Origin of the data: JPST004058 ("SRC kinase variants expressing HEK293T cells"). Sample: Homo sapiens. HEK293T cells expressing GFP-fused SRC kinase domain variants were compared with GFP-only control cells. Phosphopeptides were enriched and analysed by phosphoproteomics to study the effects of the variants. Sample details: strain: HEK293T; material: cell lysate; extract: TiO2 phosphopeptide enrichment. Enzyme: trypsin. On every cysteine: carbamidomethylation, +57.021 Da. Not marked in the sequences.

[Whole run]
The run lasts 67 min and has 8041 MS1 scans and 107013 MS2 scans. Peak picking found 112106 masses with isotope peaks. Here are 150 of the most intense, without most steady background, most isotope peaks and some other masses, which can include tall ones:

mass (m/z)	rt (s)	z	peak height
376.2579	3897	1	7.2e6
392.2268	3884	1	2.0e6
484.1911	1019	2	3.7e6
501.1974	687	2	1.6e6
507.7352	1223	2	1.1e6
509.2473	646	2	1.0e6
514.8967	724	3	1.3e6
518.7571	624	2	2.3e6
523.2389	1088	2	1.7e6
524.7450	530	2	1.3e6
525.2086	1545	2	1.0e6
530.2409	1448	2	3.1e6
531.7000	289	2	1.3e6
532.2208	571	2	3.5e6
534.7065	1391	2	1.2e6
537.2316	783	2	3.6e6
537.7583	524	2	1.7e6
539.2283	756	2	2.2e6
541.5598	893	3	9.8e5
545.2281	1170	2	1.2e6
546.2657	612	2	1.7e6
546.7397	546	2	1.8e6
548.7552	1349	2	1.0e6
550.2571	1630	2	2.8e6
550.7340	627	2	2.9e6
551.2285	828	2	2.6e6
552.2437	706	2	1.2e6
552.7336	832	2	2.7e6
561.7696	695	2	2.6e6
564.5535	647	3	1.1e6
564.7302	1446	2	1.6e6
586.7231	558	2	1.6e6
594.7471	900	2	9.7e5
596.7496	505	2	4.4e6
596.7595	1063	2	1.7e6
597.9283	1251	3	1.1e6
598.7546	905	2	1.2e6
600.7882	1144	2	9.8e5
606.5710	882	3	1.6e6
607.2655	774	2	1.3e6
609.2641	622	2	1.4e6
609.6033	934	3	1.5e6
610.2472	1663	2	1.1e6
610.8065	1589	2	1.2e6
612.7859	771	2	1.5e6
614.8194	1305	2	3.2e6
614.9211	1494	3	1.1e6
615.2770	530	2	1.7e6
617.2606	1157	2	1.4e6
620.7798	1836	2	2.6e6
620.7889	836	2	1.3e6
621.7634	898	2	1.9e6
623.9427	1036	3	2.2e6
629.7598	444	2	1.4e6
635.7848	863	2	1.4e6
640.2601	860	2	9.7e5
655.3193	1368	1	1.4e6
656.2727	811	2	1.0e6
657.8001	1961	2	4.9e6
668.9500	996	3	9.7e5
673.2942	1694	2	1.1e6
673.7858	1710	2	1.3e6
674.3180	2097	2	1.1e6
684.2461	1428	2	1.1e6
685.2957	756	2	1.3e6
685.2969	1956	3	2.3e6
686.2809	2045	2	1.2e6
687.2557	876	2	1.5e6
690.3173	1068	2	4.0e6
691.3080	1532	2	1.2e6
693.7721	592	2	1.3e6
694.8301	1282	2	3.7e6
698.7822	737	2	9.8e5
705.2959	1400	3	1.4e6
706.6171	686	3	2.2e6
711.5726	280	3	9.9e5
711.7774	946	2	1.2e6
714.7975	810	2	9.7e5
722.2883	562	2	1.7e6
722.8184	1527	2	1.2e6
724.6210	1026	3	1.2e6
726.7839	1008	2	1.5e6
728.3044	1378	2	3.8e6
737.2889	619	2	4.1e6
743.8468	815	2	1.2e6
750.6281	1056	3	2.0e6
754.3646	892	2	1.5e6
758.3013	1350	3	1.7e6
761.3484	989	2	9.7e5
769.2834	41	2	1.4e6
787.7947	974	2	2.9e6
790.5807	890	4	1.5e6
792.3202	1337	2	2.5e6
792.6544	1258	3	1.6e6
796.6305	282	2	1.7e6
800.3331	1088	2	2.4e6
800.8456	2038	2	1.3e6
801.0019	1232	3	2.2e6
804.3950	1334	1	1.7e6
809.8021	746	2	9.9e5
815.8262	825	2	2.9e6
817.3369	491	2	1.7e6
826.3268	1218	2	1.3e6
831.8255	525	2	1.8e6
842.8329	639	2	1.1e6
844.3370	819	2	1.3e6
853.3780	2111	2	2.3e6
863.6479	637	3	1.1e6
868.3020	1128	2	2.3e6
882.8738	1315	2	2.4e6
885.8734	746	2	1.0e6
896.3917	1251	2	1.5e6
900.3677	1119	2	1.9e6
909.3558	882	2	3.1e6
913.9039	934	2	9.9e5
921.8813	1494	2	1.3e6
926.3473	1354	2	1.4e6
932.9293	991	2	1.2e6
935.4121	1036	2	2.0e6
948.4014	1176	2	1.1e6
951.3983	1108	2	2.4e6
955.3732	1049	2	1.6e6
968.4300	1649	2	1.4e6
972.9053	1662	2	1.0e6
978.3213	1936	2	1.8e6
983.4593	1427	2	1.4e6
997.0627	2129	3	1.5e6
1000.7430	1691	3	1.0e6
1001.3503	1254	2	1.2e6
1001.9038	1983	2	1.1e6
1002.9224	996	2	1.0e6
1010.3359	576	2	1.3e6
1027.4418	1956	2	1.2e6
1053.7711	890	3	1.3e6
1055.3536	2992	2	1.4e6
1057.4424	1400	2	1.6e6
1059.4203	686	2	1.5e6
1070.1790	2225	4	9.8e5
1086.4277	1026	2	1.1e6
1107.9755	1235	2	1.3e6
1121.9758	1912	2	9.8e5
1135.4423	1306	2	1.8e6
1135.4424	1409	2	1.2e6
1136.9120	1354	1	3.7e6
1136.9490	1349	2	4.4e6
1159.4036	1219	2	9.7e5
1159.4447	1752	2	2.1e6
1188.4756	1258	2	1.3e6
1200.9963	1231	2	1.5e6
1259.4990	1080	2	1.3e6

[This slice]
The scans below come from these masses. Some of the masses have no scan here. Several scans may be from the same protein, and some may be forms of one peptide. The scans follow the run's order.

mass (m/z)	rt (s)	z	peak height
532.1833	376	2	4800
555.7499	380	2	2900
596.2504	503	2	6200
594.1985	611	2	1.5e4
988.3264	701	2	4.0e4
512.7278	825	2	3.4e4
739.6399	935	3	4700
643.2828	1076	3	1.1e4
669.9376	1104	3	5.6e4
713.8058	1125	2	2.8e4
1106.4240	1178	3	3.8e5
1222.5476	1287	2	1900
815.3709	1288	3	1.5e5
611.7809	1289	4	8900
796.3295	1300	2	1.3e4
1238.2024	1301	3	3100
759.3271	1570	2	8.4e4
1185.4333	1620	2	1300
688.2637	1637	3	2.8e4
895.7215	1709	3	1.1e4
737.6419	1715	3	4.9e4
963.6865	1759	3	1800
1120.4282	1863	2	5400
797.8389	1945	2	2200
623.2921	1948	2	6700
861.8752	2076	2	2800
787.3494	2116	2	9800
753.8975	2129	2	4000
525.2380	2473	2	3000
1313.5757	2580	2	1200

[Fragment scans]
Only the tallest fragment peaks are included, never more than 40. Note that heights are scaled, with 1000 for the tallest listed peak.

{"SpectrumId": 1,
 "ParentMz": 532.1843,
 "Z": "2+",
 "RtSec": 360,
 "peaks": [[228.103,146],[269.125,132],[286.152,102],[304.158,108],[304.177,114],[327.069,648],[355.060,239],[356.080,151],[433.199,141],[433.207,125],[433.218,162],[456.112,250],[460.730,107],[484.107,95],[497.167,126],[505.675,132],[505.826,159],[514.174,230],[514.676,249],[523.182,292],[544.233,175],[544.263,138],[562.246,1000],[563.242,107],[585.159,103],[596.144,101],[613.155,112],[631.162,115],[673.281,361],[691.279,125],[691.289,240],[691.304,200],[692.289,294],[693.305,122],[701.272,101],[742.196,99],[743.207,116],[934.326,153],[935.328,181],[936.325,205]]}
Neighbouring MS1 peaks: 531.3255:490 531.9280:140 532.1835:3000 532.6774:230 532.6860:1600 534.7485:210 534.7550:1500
Putative peptide: EY(+79.97)EEEER
Certainty: 99%
Protein: Hsp90 co-chaperone Cdc37 (CDC37, Q16543)
Fragment annotation: y2-18 286.152, y2 304.158, y3 433.207, b3-18 484.107, precursor-18(2+) 523.182, y4-18 544.233, y4 562.246, b4-18 613.155, b4 631.162, y5-18 673.281, y5 691.289, b5-18 742.196, y6 934.326, y6+i 935.328, y6+2i 936.325

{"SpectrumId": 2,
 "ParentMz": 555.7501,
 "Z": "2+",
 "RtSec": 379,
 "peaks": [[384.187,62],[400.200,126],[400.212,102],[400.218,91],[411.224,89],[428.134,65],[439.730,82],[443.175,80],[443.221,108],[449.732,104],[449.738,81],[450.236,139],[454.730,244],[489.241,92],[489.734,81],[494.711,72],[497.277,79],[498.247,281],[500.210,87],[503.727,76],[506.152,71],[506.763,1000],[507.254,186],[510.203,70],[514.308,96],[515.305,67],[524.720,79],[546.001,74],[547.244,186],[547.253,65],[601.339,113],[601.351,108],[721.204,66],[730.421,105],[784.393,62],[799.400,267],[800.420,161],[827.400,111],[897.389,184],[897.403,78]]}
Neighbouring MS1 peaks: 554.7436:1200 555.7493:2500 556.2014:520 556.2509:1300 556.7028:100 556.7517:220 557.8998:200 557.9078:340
Putative peptide: NVS(+79.97)ESPNRK
Certainty: 80%
Lower-ranked matches: NVSES(+79.97)PNRK (20%)
The fragments leave the site open.
Protein: Peptidyl-prolyl cis-trans isomerase G (PPIG, Q13427)
Fragment annotation, assuming the first: y7-98(2+) 400.212, y8-98(2+) 449.738, y4-17 497.277, precursor-98(2+) 506.763, y4 514.308, precursor-17(2+) 547.244, y5 601.339, y7-98 799.400, y7 897.389

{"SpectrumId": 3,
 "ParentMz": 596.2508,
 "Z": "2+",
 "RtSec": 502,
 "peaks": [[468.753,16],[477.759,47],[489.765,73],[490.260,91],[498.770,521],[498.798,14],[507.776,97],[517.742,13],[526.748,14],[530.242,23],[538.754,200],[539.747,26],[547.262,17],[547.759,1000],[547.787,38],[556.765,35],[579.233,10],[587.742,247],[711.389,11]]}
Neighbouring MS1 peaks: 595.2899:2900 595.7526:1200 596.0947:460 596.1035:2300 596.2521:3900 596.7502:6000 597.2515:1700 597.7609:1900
Putative peptide: QRS(+79.97)IS(+79.97)ERR
Certainty: 60%
Protein: Regulating synaptic membrane exocytosis protein 2 (RIMS2, Q9UQ26), if the peptide is right
Fragment annotation: precursor-98(2+) 547.262, precursor-17(2+) 587.742

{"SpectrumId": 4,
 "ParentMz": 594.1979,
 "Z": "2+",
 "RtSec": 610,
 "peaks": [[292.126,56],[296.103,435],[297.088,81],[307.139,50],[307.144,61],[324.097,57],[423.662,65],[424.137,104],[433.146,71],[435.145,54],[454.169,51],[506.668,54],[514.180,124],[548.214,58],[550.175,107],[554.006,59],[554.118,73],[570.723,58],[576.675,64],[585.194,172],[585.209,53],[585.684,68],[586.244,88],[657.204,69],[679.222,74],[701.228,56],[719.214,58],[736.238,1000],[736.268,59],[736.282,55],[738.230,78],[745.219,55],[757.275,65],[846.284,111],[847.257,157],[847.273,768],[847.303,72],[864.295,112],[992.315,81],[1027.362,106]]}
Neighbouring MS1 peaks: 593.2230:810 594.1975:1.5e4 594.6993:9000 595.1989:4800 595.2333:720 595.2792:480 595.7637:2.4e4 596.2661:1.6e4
Putative peptide: CYQGEY(+79.97)CK
Certainty: 99%
Protein: Zinc finger CCCH domain-containing protein 8 (ZC3H8, Q8N5P1)
Fragment annotation: a2 296.103, y2 307.144, b2 324.097, y6-17(2+) 424.137, y7(2+) 514.180, y3 550.175, precursor-18(2+) 585.194, precursor-17(2+) 585.684, y4 679.222, y5-17 719.214, y5 736.238, y6-18 846.284, y6-17 847.273, y6 864.295, y7 1027.362

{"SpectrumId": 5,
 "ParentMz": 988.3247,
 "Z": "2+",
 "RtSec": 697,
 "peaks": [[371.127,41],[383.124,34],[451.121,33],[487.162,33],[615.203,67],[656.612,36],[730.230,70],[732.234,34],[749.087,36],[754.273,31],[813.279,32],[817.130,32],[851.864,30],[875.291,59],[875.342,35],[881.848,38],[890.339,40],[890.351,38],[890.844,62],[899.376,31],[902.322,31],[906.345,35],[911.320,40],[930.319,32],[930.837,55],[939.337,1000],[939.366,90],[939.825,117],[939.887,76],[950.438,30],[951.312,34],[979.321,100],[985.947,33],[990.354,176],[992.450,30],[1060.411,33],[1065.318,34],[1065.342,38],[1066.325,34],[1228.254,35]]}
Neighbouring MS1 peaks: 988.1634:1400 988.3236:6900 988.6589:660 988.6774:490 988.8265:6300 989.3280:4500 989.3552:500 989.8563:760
Putative peptide: KFDHESS(+79.97)PGT(+79.97)DEDKS(+79.97)G
Certainty: 55%
Lower-ranked matches: KFDHES(+79.97)SPGT(+79.97)DEDKS(+79.97)G (30%)
The fragments leave the site open.
Protein: Peptidyl-prolyl cis-trans isomerase G (PPIG, Q13427), if the peptide is right
Fragment annotation, assuming the first: internal PGT(+79.97)D 451.121, y5 615.203, y6 730.230, b13-98(2+) 754.273, y15-98(2+) 875.291, precursor-98(2+) 939.337, precursor-18(2+) 979.321, y9 1065.318, y9+i 1066.325

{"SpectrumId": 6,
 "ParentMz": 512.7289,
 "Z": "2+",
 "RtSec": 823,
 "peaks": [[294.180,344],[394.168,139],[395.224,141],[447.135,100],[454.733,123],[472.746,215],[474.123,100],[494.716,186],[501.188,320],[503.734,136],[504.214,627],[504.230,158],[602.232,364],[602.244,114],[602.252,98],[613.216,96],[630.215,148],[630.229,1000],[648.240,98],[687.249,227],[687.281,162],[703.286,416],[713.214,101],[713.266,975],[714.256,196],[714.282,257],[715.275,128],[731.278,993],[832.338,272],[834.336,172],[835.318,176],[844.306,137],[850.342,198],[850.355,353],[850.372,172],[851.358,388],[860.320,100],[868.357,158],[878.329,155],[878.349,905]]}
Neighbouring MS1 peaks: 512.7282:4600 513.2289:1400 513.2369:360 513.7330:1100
Putative peptide: RTY(+79.97)ETFK
Certainty: 90%
Protein: Transcription factor p65 (RELA, Q04206)
Fragment annotation: y2 294.180, y3 395.224, b3 501.188, precursor-17(2+) 504.214, a4 602.232, b4 630.229, a5 703.286, b5-18 713.266, b5-17 714.256, b5 731.278, y6-18 850.342, a6 850.355, y6 868.357, b6 878.349

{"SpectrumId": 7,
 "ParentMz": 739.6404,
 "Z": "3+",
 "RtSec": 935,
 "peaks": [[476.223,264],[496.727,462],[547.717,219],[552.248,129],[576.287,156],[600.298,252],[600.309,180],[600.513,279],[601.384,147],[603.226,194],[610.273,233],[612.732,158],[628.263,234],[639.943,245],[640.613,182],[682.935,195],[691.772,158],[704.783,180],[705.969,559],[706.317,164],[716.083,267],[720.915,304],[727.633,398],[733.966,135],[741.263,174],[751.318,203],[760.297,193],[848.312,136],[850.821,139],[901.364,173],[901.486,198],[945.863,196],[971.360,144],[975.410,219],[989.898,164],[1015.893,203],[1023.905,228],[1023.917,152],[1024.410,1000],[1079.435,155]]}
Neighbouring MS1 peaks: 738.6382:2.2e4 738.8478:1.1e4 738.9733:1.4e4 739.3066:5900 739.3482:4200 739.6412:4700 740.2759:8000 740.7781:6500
Putative peptide: AVASSTTSNEDES(+79.97)PGQTYHR
Certainty: 80%
Protein: Transcriptional activator GLI3 (GLI3, P10071), if the peptide is right
Fragment annotation: y4 576.287, b7-18 600.298, y18(3+) 682.935, precursor-17(3+) 733.966, y13-98(2+) 751.318, y14(2+) 850.821, y15(2+) 901.364, y18(2+) 1023.905

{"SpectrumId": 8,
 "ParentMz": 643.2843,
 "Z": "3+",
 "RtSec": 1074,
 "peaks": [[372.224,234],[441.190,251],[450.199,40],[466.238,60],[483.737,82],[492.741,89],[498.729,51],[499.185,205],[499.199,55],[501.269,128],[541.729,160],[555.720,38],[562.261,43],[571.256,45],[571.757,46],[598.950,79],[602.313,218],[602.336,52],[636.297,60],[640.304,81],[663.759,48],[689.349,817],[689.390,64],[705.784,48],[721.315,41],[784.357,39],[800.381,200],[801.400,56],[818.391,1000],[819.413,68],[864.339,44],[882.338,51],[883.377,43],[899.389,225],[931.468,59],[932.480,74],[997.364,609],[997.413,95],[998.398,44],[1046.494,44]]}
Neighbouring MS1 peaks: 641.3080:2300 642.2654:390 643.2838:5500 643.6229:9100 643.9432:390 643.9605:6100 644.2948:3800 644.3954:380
Putative peptide: SRPTS(+79.97)EGSDIESTEPQK
Certainty: 45%
Lower-ranked matches: S(+79.97)RPTSEGSDIESTEPQK (30%); SRPT(+79.97)SEGSDIESTEPQK (20%)
The fragments leave the site open.
Protein: La-related protein 7 (LARP7, Q4G0J3)
Fragment annotation, assuming the first: y3 372.224, b9-98(2+) 450.199, y8(2+) 466.238, b9(2+) 499.185, y4 501.269, b10(2+) 555.720, b11-98(2+) 571.256, b11-98(2+)+i 571.757, y5 602.313, b6-98 640.304, b12(2+) 663.759, y6 689.349, b13-17(2+) 705.784, b8-98 784.357, y7-18 800.381, y7 818.391, b8-18 864.339, b8 882.338, b9-98 899.389, y8 931.468, b9 997.364, y9 1046.494

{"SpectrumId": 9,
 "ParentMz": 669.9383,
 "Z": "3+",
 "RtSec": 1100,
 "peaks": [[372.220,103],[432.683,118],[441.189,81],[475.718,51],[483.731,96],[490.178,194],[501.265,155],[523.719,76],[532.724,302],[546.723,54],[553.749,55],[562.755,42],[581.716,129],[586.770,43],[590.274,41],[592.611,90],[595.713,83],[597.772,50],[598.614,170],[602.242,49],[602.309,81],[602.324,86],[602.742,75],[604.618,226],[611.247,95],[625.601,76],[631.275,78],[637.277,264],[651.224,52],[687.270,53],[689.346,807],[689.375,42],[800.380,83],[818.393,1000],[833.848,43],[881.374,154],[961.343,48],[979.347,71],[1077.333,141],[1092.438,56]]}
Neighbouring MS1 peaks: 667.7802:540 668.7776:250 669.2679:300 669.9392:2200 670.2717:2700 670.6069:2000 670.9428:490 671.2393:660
Putative peptide: SRPTS(+79.97)EGS(+79.97)DIESTEPQK
Certainty: 30%
Lower-ranked matches: S(+79.97)RPTS(+79.97)EGSDIESTEPQK (20%); S(+79.97)RPTSEGS(+79.97)DIESTEPQK (15%); SRPT(+79.97)SEGS(+79.97)DIESTEPQK (15%)
The fragments leave the site open.
Protein: La-related protein 7 (LARP7, Q4G0J3), if the peptide is right
Fragment annotation, assuming the first: y3 372.220, b9-98(2+) 490.178, y4 501.265, b10-98(2+) 546.723, y11-98(2+) 586.770, b10(2+) 595.713, y5 602.309, b11-98(2+) 611.247, precursor-98(3+) 637.277, b11-18(2+) 651.224, y6 689.346, y7-18 800.380, y7 818.393, y15-98(2+) 833.848, b9-98 979.347, b9 1077.333, b10-98 1092.438

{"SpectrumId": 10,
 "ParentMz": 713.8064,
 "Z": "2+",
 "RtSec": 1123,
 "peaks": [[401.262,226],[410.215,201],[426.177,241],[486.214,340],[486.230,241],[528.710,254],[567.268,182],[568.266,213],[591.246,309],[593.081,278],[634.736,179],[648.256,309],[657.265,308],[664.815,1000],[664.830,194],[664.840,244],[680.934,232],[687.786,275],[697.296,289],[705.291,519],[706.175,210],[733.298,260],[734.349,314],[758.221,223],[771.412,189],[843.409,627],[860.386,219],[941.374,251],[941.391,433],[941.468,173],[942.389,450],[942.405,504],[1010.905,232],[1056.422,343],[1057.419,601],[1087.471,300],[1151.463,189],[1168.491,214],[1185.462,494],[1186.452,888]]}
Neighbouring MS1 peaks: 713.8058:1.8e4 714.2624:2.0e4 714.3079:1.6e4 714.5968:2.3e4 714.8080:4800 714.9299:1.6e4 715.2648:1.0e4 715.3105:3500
Putative peptide: LQEDPNYS(+79.97)PQR
Certainty: 98%
Protein: Large proline-rich protein BAG6 (BAG6, P46379)
Fragment annotation: b4 486.214, y8(2+) 528.710, y10-18(2+) 648.256, y10(2+) 657.265, precursor-98(2+) 664.815, precursor-17(2+) 705.291, y7-98 843.409, b7 860.386, y7 941.391, y7+i 942.389, y8 1056.422, y9-98 1087.471, y9 1185.462

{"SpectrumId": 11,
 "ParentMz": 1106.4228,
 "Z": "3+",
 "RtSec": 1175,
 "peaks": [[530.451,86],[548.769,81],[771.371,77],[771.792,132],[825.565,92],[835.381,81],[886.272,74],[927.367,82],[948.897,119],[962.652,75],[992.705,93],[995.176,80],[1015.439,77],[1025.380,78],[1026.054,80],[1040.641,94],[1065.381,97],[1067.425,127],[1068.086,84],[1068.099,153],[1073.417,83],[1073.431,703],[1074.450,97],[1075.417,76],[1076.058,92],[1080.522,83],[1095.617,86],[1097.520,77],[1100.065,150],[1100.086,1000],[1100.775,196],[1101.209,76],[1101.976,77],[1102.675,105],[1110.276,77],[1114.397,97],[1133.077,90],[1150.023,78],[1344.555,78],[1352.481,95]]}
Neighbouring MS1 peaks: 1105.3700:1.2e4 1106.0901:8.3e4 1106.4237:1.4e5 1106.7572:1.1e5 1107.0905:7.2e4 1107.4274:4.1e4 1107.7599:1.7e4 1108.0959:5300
Putative peptide: no reliable match

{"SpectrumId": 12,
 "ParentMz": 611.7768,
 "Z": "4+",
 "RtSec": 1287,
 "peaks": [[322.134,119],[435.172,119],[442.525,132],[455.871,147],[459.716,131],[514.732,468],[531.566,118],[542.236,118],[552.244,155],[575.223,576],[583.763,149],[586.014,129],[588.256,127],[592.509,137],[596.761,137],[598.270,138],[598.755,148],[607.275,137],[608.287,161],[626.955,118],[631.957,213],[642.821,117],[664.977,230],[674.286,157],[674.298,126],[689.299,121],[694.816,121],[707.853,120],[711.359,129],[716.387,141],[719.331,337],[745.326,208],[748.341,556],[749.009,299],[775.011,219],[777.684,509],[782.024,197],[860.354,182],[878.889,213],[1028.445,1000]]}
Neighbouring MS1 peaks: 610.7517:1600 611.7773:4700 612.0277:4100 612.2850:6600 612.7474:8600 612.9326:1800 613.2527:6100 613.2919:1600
Putative peptide: NSSYVHGGLDSNGKPADAVY(+79.97)GQK
Certainty: 99%
Protein: Ras GTPase-activating protein-binding protein 1 (G3BP1, Q13283)
Fragment annotation: y9(2+) 514.732, y4 575.223, y18(3+) 631.957, y19(3+) 664.977, y5 674.286, y20(3+) 719.331, b7 745.326, y21(3+) 748.341, y7 860.354, y17(2+) 878.889, y9 1028.445

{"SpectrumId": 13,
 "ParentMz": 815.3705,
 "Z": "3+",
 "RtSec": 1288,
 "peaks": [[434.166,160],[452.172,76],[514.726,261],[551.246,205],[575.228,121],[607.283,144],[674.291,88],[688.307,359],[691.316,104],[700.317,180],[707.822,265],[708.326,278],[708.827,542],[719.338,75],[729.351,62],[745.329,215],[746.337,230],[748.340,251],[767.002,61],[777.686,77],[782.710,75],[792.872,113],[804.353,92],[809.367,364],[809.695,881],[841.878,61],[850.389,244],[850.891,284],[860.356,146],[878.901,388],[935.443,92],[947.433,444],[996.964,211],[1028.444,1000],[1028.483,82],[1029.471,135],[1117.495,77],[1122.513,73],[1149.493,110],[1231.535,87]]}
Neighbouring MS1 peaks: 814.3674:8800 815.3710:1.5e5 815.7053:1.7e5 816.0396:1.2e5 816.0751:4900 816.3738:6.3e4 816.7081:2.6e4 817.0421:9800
Same neutral mass as scan 12, in a different charge state and at about the same time. Shared peaks include that scan's b7, y4, y5, y7, y9, y9(2+), y17(2+) and y21(3+).
Putative peptide: NSSYVHGGLDSNGKPADAVY(+79.97)GQK
Certainty: 99%
Protein: Ras GTPase-activating protein-binding protein 1 (G3BP1, Q13283)
Fragment annotation: b4-18 434.166, y9(2+) 514.726, b5 551.246, y4 575.228, y11(2+) 607.283, y5 674.291, b6 688.307, b14-17(2+) 700.317, y13(2+) 707.822, y13(2+)+i 708.326, b14(2+) 708.827, b7 745.329, y21(3+) 748.340, precursor-98(3+) 782.710, b16(2+) 792.872, precursor-18(3+) 809.367, precursor-17(3+) 809.695, b17-17(2+) 841.878, b17(2+) 850.389, b17(2+)+i 850.891, y7 860.356, y17(2+) 878.901, b19(2+) 935.443, y18(2+) 947.433, y19(2+) 996.964, y9 1028.444, b11 1117.495, b22(2+) 1149.493, b12 1231.535

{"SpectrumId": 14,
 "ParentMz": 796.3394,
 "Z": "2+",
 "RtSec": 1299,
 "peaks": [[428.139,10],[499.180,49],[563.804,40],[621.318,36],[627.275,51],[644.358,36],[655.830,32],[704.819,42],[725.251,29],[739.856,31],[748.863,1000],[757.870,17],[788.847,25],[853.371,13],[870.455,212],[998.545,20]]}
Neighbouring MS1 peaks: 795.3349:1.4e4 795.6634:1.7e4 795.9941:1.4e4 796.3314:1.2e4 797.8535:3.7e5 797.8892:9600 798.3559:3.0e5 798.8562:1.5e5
Putative peptide: SAEDY(+79.97)NSSNALNVK
Certainty: 25%
Lower-ranked matches: SAEDYNS(+79.97)SNALNVK (15%); SAEDYNSS(+79.97)NALNVK (15%); S(+79.97)AEDYNSSNALNVK (5%)
The fragments leave the site open.
Protein: Serine/threonine-protein kinase PAK 1 (PAK1, Q13153), if the peptide is right
Fragment annotation, assuming the first: none

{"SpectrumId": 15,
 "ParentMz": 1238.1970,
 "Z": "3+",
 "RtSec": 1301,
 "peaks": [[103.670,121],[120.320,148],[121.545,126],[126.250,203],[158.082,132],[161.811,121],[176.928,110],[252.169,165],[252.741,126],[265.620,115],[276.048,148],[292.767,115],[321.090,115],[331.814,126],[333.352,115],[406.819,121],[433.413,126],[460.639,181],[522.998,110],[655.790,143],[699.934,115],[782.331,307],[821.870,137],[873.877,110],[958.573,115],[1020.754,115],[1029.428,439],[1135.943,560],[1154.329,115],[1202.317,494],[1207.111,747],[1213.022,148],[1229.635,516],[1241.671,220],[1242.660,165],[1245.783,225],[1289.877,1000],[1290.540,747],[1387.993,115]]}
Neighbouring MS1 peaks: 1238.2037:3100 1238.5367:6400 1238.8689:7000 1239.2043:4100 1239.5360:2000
Putative peptide: no reliable match

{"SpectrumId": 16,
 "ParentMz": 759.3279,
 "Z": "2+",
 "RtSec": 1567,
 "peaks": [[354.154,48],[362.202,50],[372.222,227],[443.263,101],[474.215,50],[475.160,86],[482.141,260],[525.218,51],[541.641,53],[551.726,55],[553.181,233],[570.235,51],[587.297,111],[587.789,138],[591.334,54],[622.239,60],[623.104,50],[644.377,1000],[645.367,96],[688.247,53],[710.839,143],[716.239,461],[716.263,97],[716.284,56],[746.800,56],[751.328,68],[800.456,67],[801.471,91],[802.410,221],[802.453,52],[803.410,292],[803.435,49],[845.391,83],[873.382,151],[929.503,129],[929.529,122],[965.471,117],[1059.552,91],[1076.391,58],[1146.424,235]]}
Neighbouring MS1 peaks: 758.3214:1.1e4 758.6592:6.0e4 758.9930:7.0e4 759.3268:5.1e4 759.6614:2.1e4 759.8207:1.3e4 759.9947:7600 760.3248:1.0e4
Putative peptide: TY(+79.97)HAYPDFAPQK
Certainty: 99%
Protein: Zinc fingers and homeoboxes protein 2 (ZHX2, Q9Y6X8)
Fragment annotation: y3 372.222, y4 443.263, b3 482.141, b4 553.181, y10(2+) 587.297, b10(2+) 622.239, a5 688.247, b5 716.239, y7 802.410, y8 965.471, b9 1146.424

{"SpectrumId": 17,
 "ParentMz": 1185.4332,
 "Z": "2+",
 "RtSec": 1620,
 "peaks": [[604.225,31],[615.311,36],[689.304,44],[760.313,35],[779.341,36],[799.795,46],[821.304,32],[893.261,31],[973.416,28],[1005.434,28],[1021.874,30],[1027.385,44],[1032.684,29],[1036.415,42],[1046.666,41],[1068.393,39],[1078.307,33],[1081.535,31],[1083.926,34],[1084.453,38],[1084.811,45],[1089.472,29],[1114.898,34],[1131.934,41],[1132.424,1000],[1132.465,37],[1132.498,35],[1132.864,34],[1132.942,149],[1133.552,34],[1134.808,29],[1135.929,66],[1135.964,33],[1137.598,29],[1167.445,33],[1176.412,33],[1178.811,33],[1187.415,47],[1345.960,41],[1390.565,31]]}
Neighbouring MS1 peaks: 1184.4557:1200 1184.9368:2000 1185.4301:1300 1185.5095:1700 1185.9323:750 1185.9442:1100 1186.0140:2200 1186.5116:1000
Putative peptide: TQSFYMSS(+79.97)PGPSEYCPS(+79.97)ER
Certainty: 15%
Lower-ranked matches: TQSFYMSS(+79.97)PGPSEY(+79.97)CPSER (5%); TQSFYMS(+79.97)SPGPSEYCPS(+79.97)ER (5%); TQS(+79.97)FYMSSPGPSEYCPS(+79.97)ER (5%)
The fragments leave the site open.
Protein: Protein spire homolog 1 (SPIRE1, Q08AE8), if the peptide is right
Fragment annotation, assuming the first: y17-98(2+) 1021.874, precursor-18(2+) 1176.412, y9-17 1187.415

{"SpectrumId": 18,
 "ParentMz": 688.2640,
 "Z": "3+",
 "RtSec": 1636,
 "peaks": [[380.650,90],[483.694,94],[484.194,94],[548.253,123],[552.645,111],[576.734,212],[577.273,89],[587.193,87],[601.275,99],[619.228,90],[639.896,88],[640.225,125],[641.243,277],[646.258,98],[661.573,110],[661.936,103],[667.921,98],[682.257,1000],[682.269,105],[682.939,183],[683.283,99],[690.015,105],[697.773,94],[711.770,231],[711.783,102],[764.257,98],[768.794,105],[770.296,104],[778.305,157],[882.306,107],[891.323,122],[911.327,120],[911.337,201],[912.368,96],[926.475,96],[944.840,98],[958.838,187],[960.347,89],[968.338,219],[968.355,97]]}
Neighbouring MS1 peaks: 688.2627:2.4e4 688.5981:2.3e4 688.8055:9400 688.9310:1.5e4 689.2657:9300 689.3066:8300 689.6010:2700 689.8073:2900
Putative peptide: no confident match

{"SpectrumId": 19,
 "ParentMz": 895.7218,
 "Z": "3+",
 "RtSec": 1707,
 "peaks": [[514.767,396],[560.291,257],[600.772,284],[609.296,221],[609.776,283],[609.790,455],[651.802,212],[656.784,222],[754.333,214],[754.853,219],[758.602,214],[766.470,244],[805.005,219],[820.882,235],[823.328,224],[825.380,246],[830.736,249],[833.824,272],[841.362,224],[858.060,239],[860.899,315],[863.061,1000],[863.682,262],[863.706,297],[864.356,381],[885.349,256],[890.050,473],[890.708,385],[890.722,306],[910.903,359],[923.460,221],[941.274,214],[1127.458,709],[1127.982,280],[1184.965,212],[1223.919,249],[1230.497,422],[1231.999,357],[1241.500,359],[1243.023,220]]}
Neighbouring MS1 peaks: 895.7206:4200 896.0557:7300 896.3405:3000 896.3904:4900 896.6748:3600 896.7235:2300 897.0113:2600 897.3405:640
Putative peptide: LLNSTNREDEDT(+79.97)PPNS(+79.97)PNVDLGK
Certainty: 30%
Lower-ranked matches: LLNS(+79.97)TNREDEDTPPNS(+79.97)PNVDLGK (20%); LLNST(+79.97)NREDEDTPPNS(+79.97)PNVDLGK (5%)
The fragments leave the site open.
Protein: FYVE, RhoGEF and PH domain-containing protein 1 (FGD1, P98174), if the peptide is right
Fragment annotation, assuming the first: y11-98(2+) 560.291, y11-17(2+) 600.772, b14-17(2+) 823.328, precursor-98(3+) 863.061, precursor-17(3+) 890.050, b19(2+) 1127.458, b20(2+) 1184.965, b21(2+) 1241.500

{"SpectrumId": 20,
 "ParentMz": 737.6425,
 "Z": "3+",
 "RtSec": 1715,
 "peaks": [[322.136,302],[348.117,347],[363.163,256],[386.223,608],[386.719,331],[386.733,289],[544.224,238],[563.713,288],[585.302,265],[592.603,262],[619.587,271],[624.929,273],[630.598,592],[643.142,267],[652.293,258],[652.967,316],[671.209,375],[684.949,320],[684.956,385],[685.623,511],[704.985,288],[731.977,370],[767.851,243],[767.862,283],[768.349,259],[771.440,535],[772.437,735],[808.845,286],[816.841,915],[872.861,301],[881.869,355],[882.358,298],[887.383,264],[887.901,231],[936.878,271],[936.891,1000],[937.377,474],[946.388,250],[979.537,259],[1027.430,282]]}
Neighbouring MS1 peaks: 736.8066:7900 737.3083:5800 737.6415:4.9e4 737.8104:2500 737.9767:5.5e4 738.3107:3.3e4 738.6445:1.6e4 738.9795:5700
Putative peptide: SAYQEYDSDS(+79.97)DVPEELKR
Certainty: 40%
Lower-ranked matches: SAYQEYDS(+79.97)DSDVPEELKR (10%); SAYQEY(+79.97)DSDSDVPEELKR (10%)
The fragments leave the site open.
Protein: Syndetin (VPS50, Q96JG6), if the peptide is right
Fragment annotation, assuming the first: b3 322.136, y6(2+) 386.223, y10-98(2+) 585.302, y15(3+) 630.598, y16(3+) 684.956, precursor-98(3+) 704.985, precursor-17(3+) 731.977, y13-98(2+) 767.851, y13-98(2+)+i 768.349, y6 771.440, y13(2+) 816.841, y14-17(2+) 872.861, y15-17(2+) 936.878, y15-17(2+)+i 937.377

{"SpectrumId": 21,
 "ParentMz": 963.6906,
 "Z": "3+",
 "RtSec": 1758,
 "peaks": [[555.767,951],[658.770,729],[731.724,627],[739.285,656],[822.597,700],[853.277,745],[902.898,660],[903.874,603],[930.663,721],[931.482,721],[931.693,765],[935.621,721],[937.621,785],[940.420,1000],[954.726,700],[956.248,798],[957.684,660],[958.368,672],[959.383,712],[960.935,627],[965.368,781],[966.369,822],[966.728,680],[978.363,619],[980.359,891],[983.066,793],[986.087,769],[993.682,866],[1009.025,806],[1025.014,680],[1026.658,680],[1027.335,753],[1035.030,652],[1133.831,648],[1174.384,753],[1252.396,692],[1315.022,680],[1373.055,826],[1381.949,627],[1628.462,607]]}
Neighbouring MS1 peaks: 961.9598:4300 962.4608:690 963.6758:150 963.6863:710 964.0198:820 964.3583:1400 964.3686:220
Putative peptide: SKDY(+79.97)DVY(+79.97)SDNDICSQESEDNFAK
Certainty: 30%
Lower-ranked matches: S(+79.97)KDYDVY(+79.97)SDNDICSQESEDNFAK (5%)
The fragments leave the site open.
Protein: Zinc finger CCCH domain-containing protein 8 (ZC3H8, Q8N5P1), if the peptide is right
Fragment annotation, assuming the first: b11(2+) 731.724, precursor-18(3+) 957.684

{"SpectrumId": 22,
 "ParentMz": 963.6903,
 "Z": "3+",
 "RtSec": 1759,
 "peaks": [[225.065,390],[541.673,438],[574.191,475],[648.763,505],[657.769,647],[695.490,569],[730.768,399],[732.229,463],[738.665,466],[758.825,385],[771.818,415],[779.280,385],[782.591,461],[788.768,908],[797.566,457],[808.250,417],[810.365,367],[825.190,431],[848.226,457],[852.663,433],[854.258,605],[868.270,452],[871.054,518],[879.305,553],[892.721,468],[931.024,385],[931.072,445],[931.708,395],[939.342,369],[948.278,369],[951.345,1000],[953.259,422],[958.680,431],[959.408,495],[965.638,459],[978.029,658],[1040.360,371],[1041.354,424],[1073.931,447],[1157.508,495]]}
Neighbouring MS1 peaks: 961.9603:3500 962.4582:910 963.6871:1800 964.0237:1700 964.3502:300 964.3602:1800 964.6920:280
Putative peptide: SKDY(+79.97)DVY(+79.97)SDNDICSQESEDNFAK
Certainty: 20%
Lower-ranked matches: SKDY(+79.97)DVYSDNDICS(+79.97)QESEDNFAK (10%); SKDYDVY(+79.97)SDNDICS(+79.97)QESEDNFAK (10%)
The fragments leave the site open.
Protein: Zinc finger CCCH domain-containing protein 8 (ZC3H8, Q8N5P1), if the peptide is right
Fragment annotation, assuming the first: b4 574.191, y11-18(2+) 648.763, y11(2+) 657.769, y13(2+) 771.818, y7 810.365, b13(2+) 868.270, precursor-98(3+) 931.024, b16(2+) 1040.360

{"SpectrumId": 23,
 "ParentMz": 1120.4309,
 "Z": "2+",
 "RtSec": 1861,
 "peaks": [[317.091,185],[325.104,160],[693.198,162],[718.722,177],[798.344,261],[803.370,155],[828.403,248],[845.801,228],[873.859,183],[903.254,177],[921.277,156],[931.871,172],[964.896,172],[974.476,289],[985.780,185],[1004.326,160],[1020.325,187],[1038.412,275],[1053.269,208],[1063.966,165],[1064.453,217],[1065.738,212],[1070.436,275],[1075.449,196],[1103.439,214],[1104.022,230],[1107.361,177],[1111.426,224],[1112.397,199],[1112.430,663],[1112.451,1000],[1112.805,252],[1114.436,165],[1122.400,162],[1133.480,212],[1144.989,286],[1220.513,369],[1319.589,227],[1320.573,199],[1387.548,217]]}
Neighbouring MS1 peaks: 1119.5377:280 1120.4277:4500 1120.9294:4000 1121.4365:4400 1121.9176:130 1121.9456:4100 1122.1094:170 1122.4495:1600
Putative peptide: GMGDTY(+79.97)SEVSENSESWEPR
Certainty: 55%
Protein: Zinc fingers and homeoboxes protein 3 (ZHX3, Q9H4I2), if the peptide is right
Fragment annotation: y6 803.370, b8-18 903.254, b8 921.277, y15-17(2+) 931.871, b9 1020.325, b10 1107.361, precursor-18(2+) 1111.426, y9 1133.480, y10 1220.513, y11 1319.589

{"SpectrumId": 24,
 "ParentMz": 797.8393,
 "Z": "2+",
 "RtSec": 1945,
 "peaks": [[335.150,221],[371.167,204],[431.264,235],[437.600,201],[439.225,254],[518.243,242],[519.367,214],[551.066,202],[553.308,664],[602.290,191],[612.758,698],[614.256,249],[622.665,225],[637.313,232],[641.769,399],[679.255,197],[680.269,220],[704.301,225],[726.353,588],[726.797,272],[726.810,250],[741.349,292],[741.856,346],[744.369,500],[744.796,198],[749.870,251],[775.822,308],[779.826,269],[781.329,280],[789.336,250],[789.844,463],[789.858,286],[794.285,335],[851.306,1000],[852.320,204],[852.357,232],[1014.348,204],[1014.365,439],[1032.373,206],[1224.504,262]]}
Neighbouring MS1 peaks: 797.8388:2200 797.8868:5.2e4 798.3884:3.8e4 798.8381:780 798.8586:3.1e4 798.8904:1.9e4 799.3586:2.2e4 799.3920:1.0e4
Putative peptide: AAGGGGPLYGDGY(+79.97)GFR
Certainty: 90%
Protein: SRC kinase signaling inhibitor 1 (SRCIN1, Q9C0H9)
Fragment annotation: b6 371.167, y10(2+) 612.758, y5 679.255, b9-18 726.353, y14(2+) 726.797, b9 744.369, precursor-17(2+) 789.336, precursor-17(2+)+i 789.844, y6 794.285, y7 851.306, y8 1014.365, y10 1224.504

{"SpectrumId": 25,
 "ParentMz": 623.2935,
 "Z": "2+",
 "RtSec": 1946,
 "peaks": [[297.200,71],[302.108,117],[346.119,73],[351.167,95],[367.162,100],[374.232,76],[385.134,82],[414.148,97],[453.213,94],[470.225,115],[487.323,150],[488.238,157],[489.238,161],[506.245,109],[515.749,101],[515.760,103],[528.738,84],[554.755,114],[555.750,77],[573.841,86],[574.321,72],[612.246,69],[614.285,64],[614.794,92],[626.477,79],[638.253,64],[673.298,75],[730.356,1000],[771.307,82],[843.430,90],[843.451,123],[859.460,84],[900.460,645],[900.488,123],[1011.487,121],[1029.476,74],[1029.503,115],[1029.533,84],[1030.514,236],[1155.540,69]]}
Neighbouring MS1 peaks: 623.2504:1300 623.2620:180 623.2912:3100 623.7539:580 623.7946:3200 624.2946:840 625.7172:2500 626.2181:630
Putative peptide: TDEGIY(+79.97)LQVK
Certainty: 99%
Protein: Protein TASOR 2 (TASOR2, Q5VWN6)
Fragment annotation: b3 346.119, b4-18 385.134, y4 487.323, y8-18(2+) 506.245, precursor-18(2+) 614.285, y5 730.356, y6 843.430, y7 900.460, y8-18 1011.487, y8 1029.503

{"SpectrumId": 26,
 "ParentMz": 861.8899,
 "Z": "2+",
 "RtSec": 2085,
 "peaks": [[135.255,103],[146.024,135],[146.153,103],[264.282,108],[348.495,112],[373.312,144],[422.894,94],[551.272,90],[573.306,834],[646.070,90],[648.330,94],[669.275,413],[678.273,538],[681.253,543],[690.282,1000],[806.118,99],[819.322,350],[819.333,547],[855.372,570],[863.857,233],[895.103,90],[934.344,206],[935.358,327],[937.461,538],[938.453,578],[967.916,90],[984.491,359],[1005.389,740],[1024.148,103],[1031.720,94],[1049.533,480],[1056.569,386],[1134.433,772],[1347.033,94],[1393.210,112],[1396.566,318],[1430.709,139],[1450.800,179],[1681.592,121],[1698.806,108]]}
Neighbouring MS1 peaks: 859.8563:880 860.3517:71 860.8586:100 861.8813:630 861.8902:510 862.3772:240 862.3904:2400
Putative peptide: LITFNEADESVNY(+79.97)K
Certainty: 90%
Protein: BTB/POZ domain-containing protein KCTD18 (KCTD18, Q6PI47)
Fragment annotation: y5 690.282, y6 819.333, y7 934.344, y8 1005.389, y9 1134.433

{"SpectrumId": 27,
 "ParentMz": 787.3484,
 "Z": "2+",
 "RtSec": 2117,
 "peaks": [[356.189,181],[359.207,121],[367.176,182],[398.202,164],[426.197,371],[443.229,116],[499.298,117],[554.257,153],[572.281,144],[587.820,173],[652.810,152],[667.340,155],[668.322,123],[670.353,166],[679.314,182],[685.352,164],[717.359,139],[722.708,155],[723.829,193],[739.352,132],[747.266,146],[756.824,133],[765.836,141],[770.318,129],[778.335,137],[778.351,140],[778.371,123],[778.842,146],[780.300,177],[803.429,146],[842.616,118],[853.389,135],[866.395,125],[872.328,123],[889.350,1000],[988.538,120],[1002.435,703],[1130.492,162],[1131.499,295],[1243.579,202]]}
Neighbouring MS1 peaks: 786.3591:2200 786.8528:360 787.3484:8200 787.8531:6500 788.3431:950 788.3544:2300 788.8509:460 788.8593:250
Putative peptide: ESNLQLTDFS(+79.97)PSR
Certainty: 98%
Protein: Actin maturation protease (ACTMAP, Q5BKX5)
Fragment annotation: y3 359.207, b4-18 426.197, internal SNLQ 443.229, b5-18 554.257, b6-18 667.340, b6-17 668.322, y11(2+) 679.314, b6 685.352, precursor-18(2+) 778.351, precursor-17(2+) 778.842, y7-17 872.328, y7 889.350, y8 1002.435, y9 1130.492, y10 1243.579

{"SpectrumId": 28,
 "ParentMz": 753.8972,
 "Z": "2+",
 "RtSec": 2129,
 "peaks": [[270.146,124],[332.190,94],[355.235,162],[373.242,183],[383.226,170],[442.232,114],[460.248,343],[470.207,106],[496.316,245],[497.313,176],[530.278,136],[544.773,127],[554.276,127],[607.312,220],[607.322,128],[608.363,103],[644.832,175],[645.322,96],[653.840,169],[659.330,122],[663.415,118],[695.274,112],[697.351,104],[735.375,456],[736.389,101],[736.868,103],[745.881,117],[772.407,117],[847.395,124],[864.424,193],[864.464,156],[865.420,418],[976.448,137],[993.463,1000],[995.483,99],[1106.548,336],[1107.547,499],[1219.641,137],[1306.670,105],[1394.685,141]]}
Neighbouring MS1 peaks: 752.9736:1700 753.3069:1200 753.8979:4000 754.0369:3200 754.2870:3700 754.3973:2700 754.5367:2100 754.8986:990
Putative peptide: ISSLLEEQFQQGK
Certainty: 99%
Protein: Small ribosomal subunit protein eS8 (RPS8, P62241)
Fragment annotation: b3-18 270.146, y3 332.190, b4-18 383.226, y4 460.248, b5-18 496.316, y9-18(2+) 544.773, y5 607.322, y11-18(2+) 644.832, y11-17(2+) 645.322, y11(2+) 653.840, y12(2+) 697.351, y6 735.375, b7 772.407, y7-17 847.395, y7 864.424, y8-17 976.448, y8 993.463, y9 1106.548, y10 1219.641, y11 1306.670

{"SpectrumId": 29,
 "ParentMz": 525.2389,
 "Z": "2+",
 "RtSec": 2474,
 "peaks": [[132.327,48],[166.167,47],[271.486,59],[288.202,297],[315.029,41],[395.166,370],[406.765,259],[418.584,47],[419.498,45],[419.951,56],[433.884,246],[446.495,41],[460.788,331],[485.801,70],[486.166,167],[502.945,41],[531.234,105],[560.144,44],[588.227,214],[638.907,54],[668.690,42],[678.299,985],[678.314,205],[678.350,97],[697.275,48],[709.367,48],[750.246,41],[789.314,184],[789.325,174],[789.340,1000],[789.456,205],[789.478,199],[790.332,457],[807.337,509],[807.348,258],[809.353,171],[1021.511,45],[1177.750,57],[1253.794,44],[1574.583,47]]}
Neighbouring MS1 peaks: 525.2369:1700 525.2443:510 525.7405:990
Putative peptide: ELEFY(+79.97)LR
Certainty: 75%
Protein: Small ribosomal subunit protein eS8 (RPS8, P62241), if the peptide is right
Fragment annotation: y2 288.202, y5-18(2+) 395.166, y3 531.234, y4 678.299, y5-18 789.340, y5-17 790.332, y5 807.348

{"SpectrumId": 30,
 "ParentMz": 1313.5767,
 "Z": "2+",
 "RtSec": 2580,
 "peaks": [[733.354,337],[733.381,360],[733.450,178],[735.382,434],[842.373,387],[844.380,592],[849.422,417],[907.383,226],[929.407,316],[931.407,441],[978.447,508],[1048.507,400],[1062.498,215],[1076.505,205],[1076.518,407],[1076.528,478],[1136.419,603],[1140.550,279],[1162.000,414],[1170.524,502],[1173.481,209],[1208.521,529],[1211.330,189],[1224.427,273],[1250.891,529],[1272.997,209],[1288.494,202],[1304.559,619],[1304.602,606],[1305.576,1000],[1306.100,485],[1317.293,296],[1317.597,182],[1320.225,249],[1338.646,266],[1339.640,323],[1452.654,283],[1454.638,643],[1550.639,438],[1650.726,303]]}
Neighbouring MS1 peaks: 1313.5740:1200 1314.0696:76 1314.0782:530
Putative peptide: LVEYDIDEVVYDEDSPY(+79.97)QNIK
Certainty: 80%
Lower-ranked matches: LVEYDIDEVVYDEDS(+79.97)PYQNIK (10%)
The fragments leave the site open.
Protein: Spermine synthase (SMS, P52788)
Fragment annotation, assuming the first: b6 733.381, y6 842.373, y7 929.407, b9 1076.518, y9 1173.481, y10 1288.494, precursor-18(2+) 1304.559, b11 1338.646, b11+i 1339.640, y12 1550.639

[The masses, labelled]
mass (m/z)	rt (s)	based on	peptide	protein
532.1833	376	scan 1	EY(+79.97)EEEER	CDC37
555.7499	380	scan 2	NVS(+79.97)ESPNRK (site uncertain)	PPIG
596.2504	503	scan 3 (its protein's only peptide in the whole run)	QRS(+79.97)IS(+79.97)ERR (uncertain)	RIMS2, if the peptide is right (rests on one peptide)
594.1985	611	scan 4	CYQGEY(+79.97)CK	ZC3H8
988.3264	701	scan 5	KFDHESS(+79.97)PGT(+79.97)DEDKS(+79.97)G (uncertain)	PPIG, if the peptide is right
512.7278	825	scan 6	RTY(+79.97)ETFK	RELA
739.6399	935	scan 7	AVASSTTSNEDES(+79.97)PGQTYHR (uncertain)	GLI3, if the peptide is right
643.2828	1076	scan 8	SRPTS(+79.97)EGSDIESTEPQK (site uncertain)	LARP7
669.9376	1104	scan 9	SRPTS(+79.97)EGS(+79.97)DIESTEPQK (only a guess)	LARP7, if the peptide is right
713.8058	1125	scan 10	LQEDPNYS(+79.97)PQR	BAG6
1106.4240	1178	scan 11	unassigned	-
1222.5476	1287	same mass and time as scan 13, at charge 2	NSSYVHGGLDSNGKPADAVY(+79.97)GQK	G3BP1
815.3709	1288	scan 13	NSSYVHGGLDSNGKPADAVY(+79.97)GQK	G3BP1
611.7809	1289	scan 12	NSSYVHGGLDSNGKPADAVY(+79.97)GQK	G3BP1
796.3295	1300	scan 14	SAEDY(+79.97)NSSNALNVK (only a guess)	PAK1, if the peptide is right
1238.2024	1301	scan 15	unassigned	-
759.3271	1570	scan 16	TY(+79.97)HAYPDFAPQK	ZHX2
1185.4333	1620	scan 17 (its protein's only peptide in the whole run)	TQSFYMSS(+79.97)PGPSEYCPS(+79.97)ER (only a guess)	SPIRE1, if the peptide is right (rests on one peptide)
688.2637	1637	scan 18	unassigned	-
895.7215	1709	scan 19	LLNSTNREDEDT(+79.97)PPNS(+79.97)PNVDLGK (only a guess)	FGD1, if the peptide is right
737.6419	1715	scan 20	SAYQEYDSDS(+79.97)DVPEELKR (only a guess)	VPS50, if the peptide is right
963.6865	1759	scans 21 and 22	SKDY(+79.97)DVY(+79.97)SDNDICSQESEDNFAK (only a guess)	ZC3H8, if the peptide is right
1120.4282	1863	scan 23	GMGDTY(+79.97)SEVSENSESWEPR (uncertain)	ZHX3, if the peptide is right
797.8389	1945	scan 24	AAGGGGPLYGDGY(+79.97)GFR	SRCIN1
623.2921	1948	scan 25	TDEGIY(+79.97)LQVK	TASOR2
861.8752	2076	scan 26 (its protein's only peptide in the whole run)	LITFNEADESVNY(+79.97)K	KCTD18 (rests on one peptide)
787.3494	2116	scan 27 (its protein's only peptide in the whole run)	ESNLQLTDFS(+79.97)PSR	ACTMAP (rests on one peptide)
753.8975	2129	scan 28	ISSLLEEQFQQGK	RPS8
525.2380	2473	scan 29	ELEFY(+79.97)LR (uncertain)	RPS8, if the peptide is right
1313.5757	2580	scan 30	LVEYDIDEVVYDEDSPY(+79.97)QNIK (site uncertain)	SMS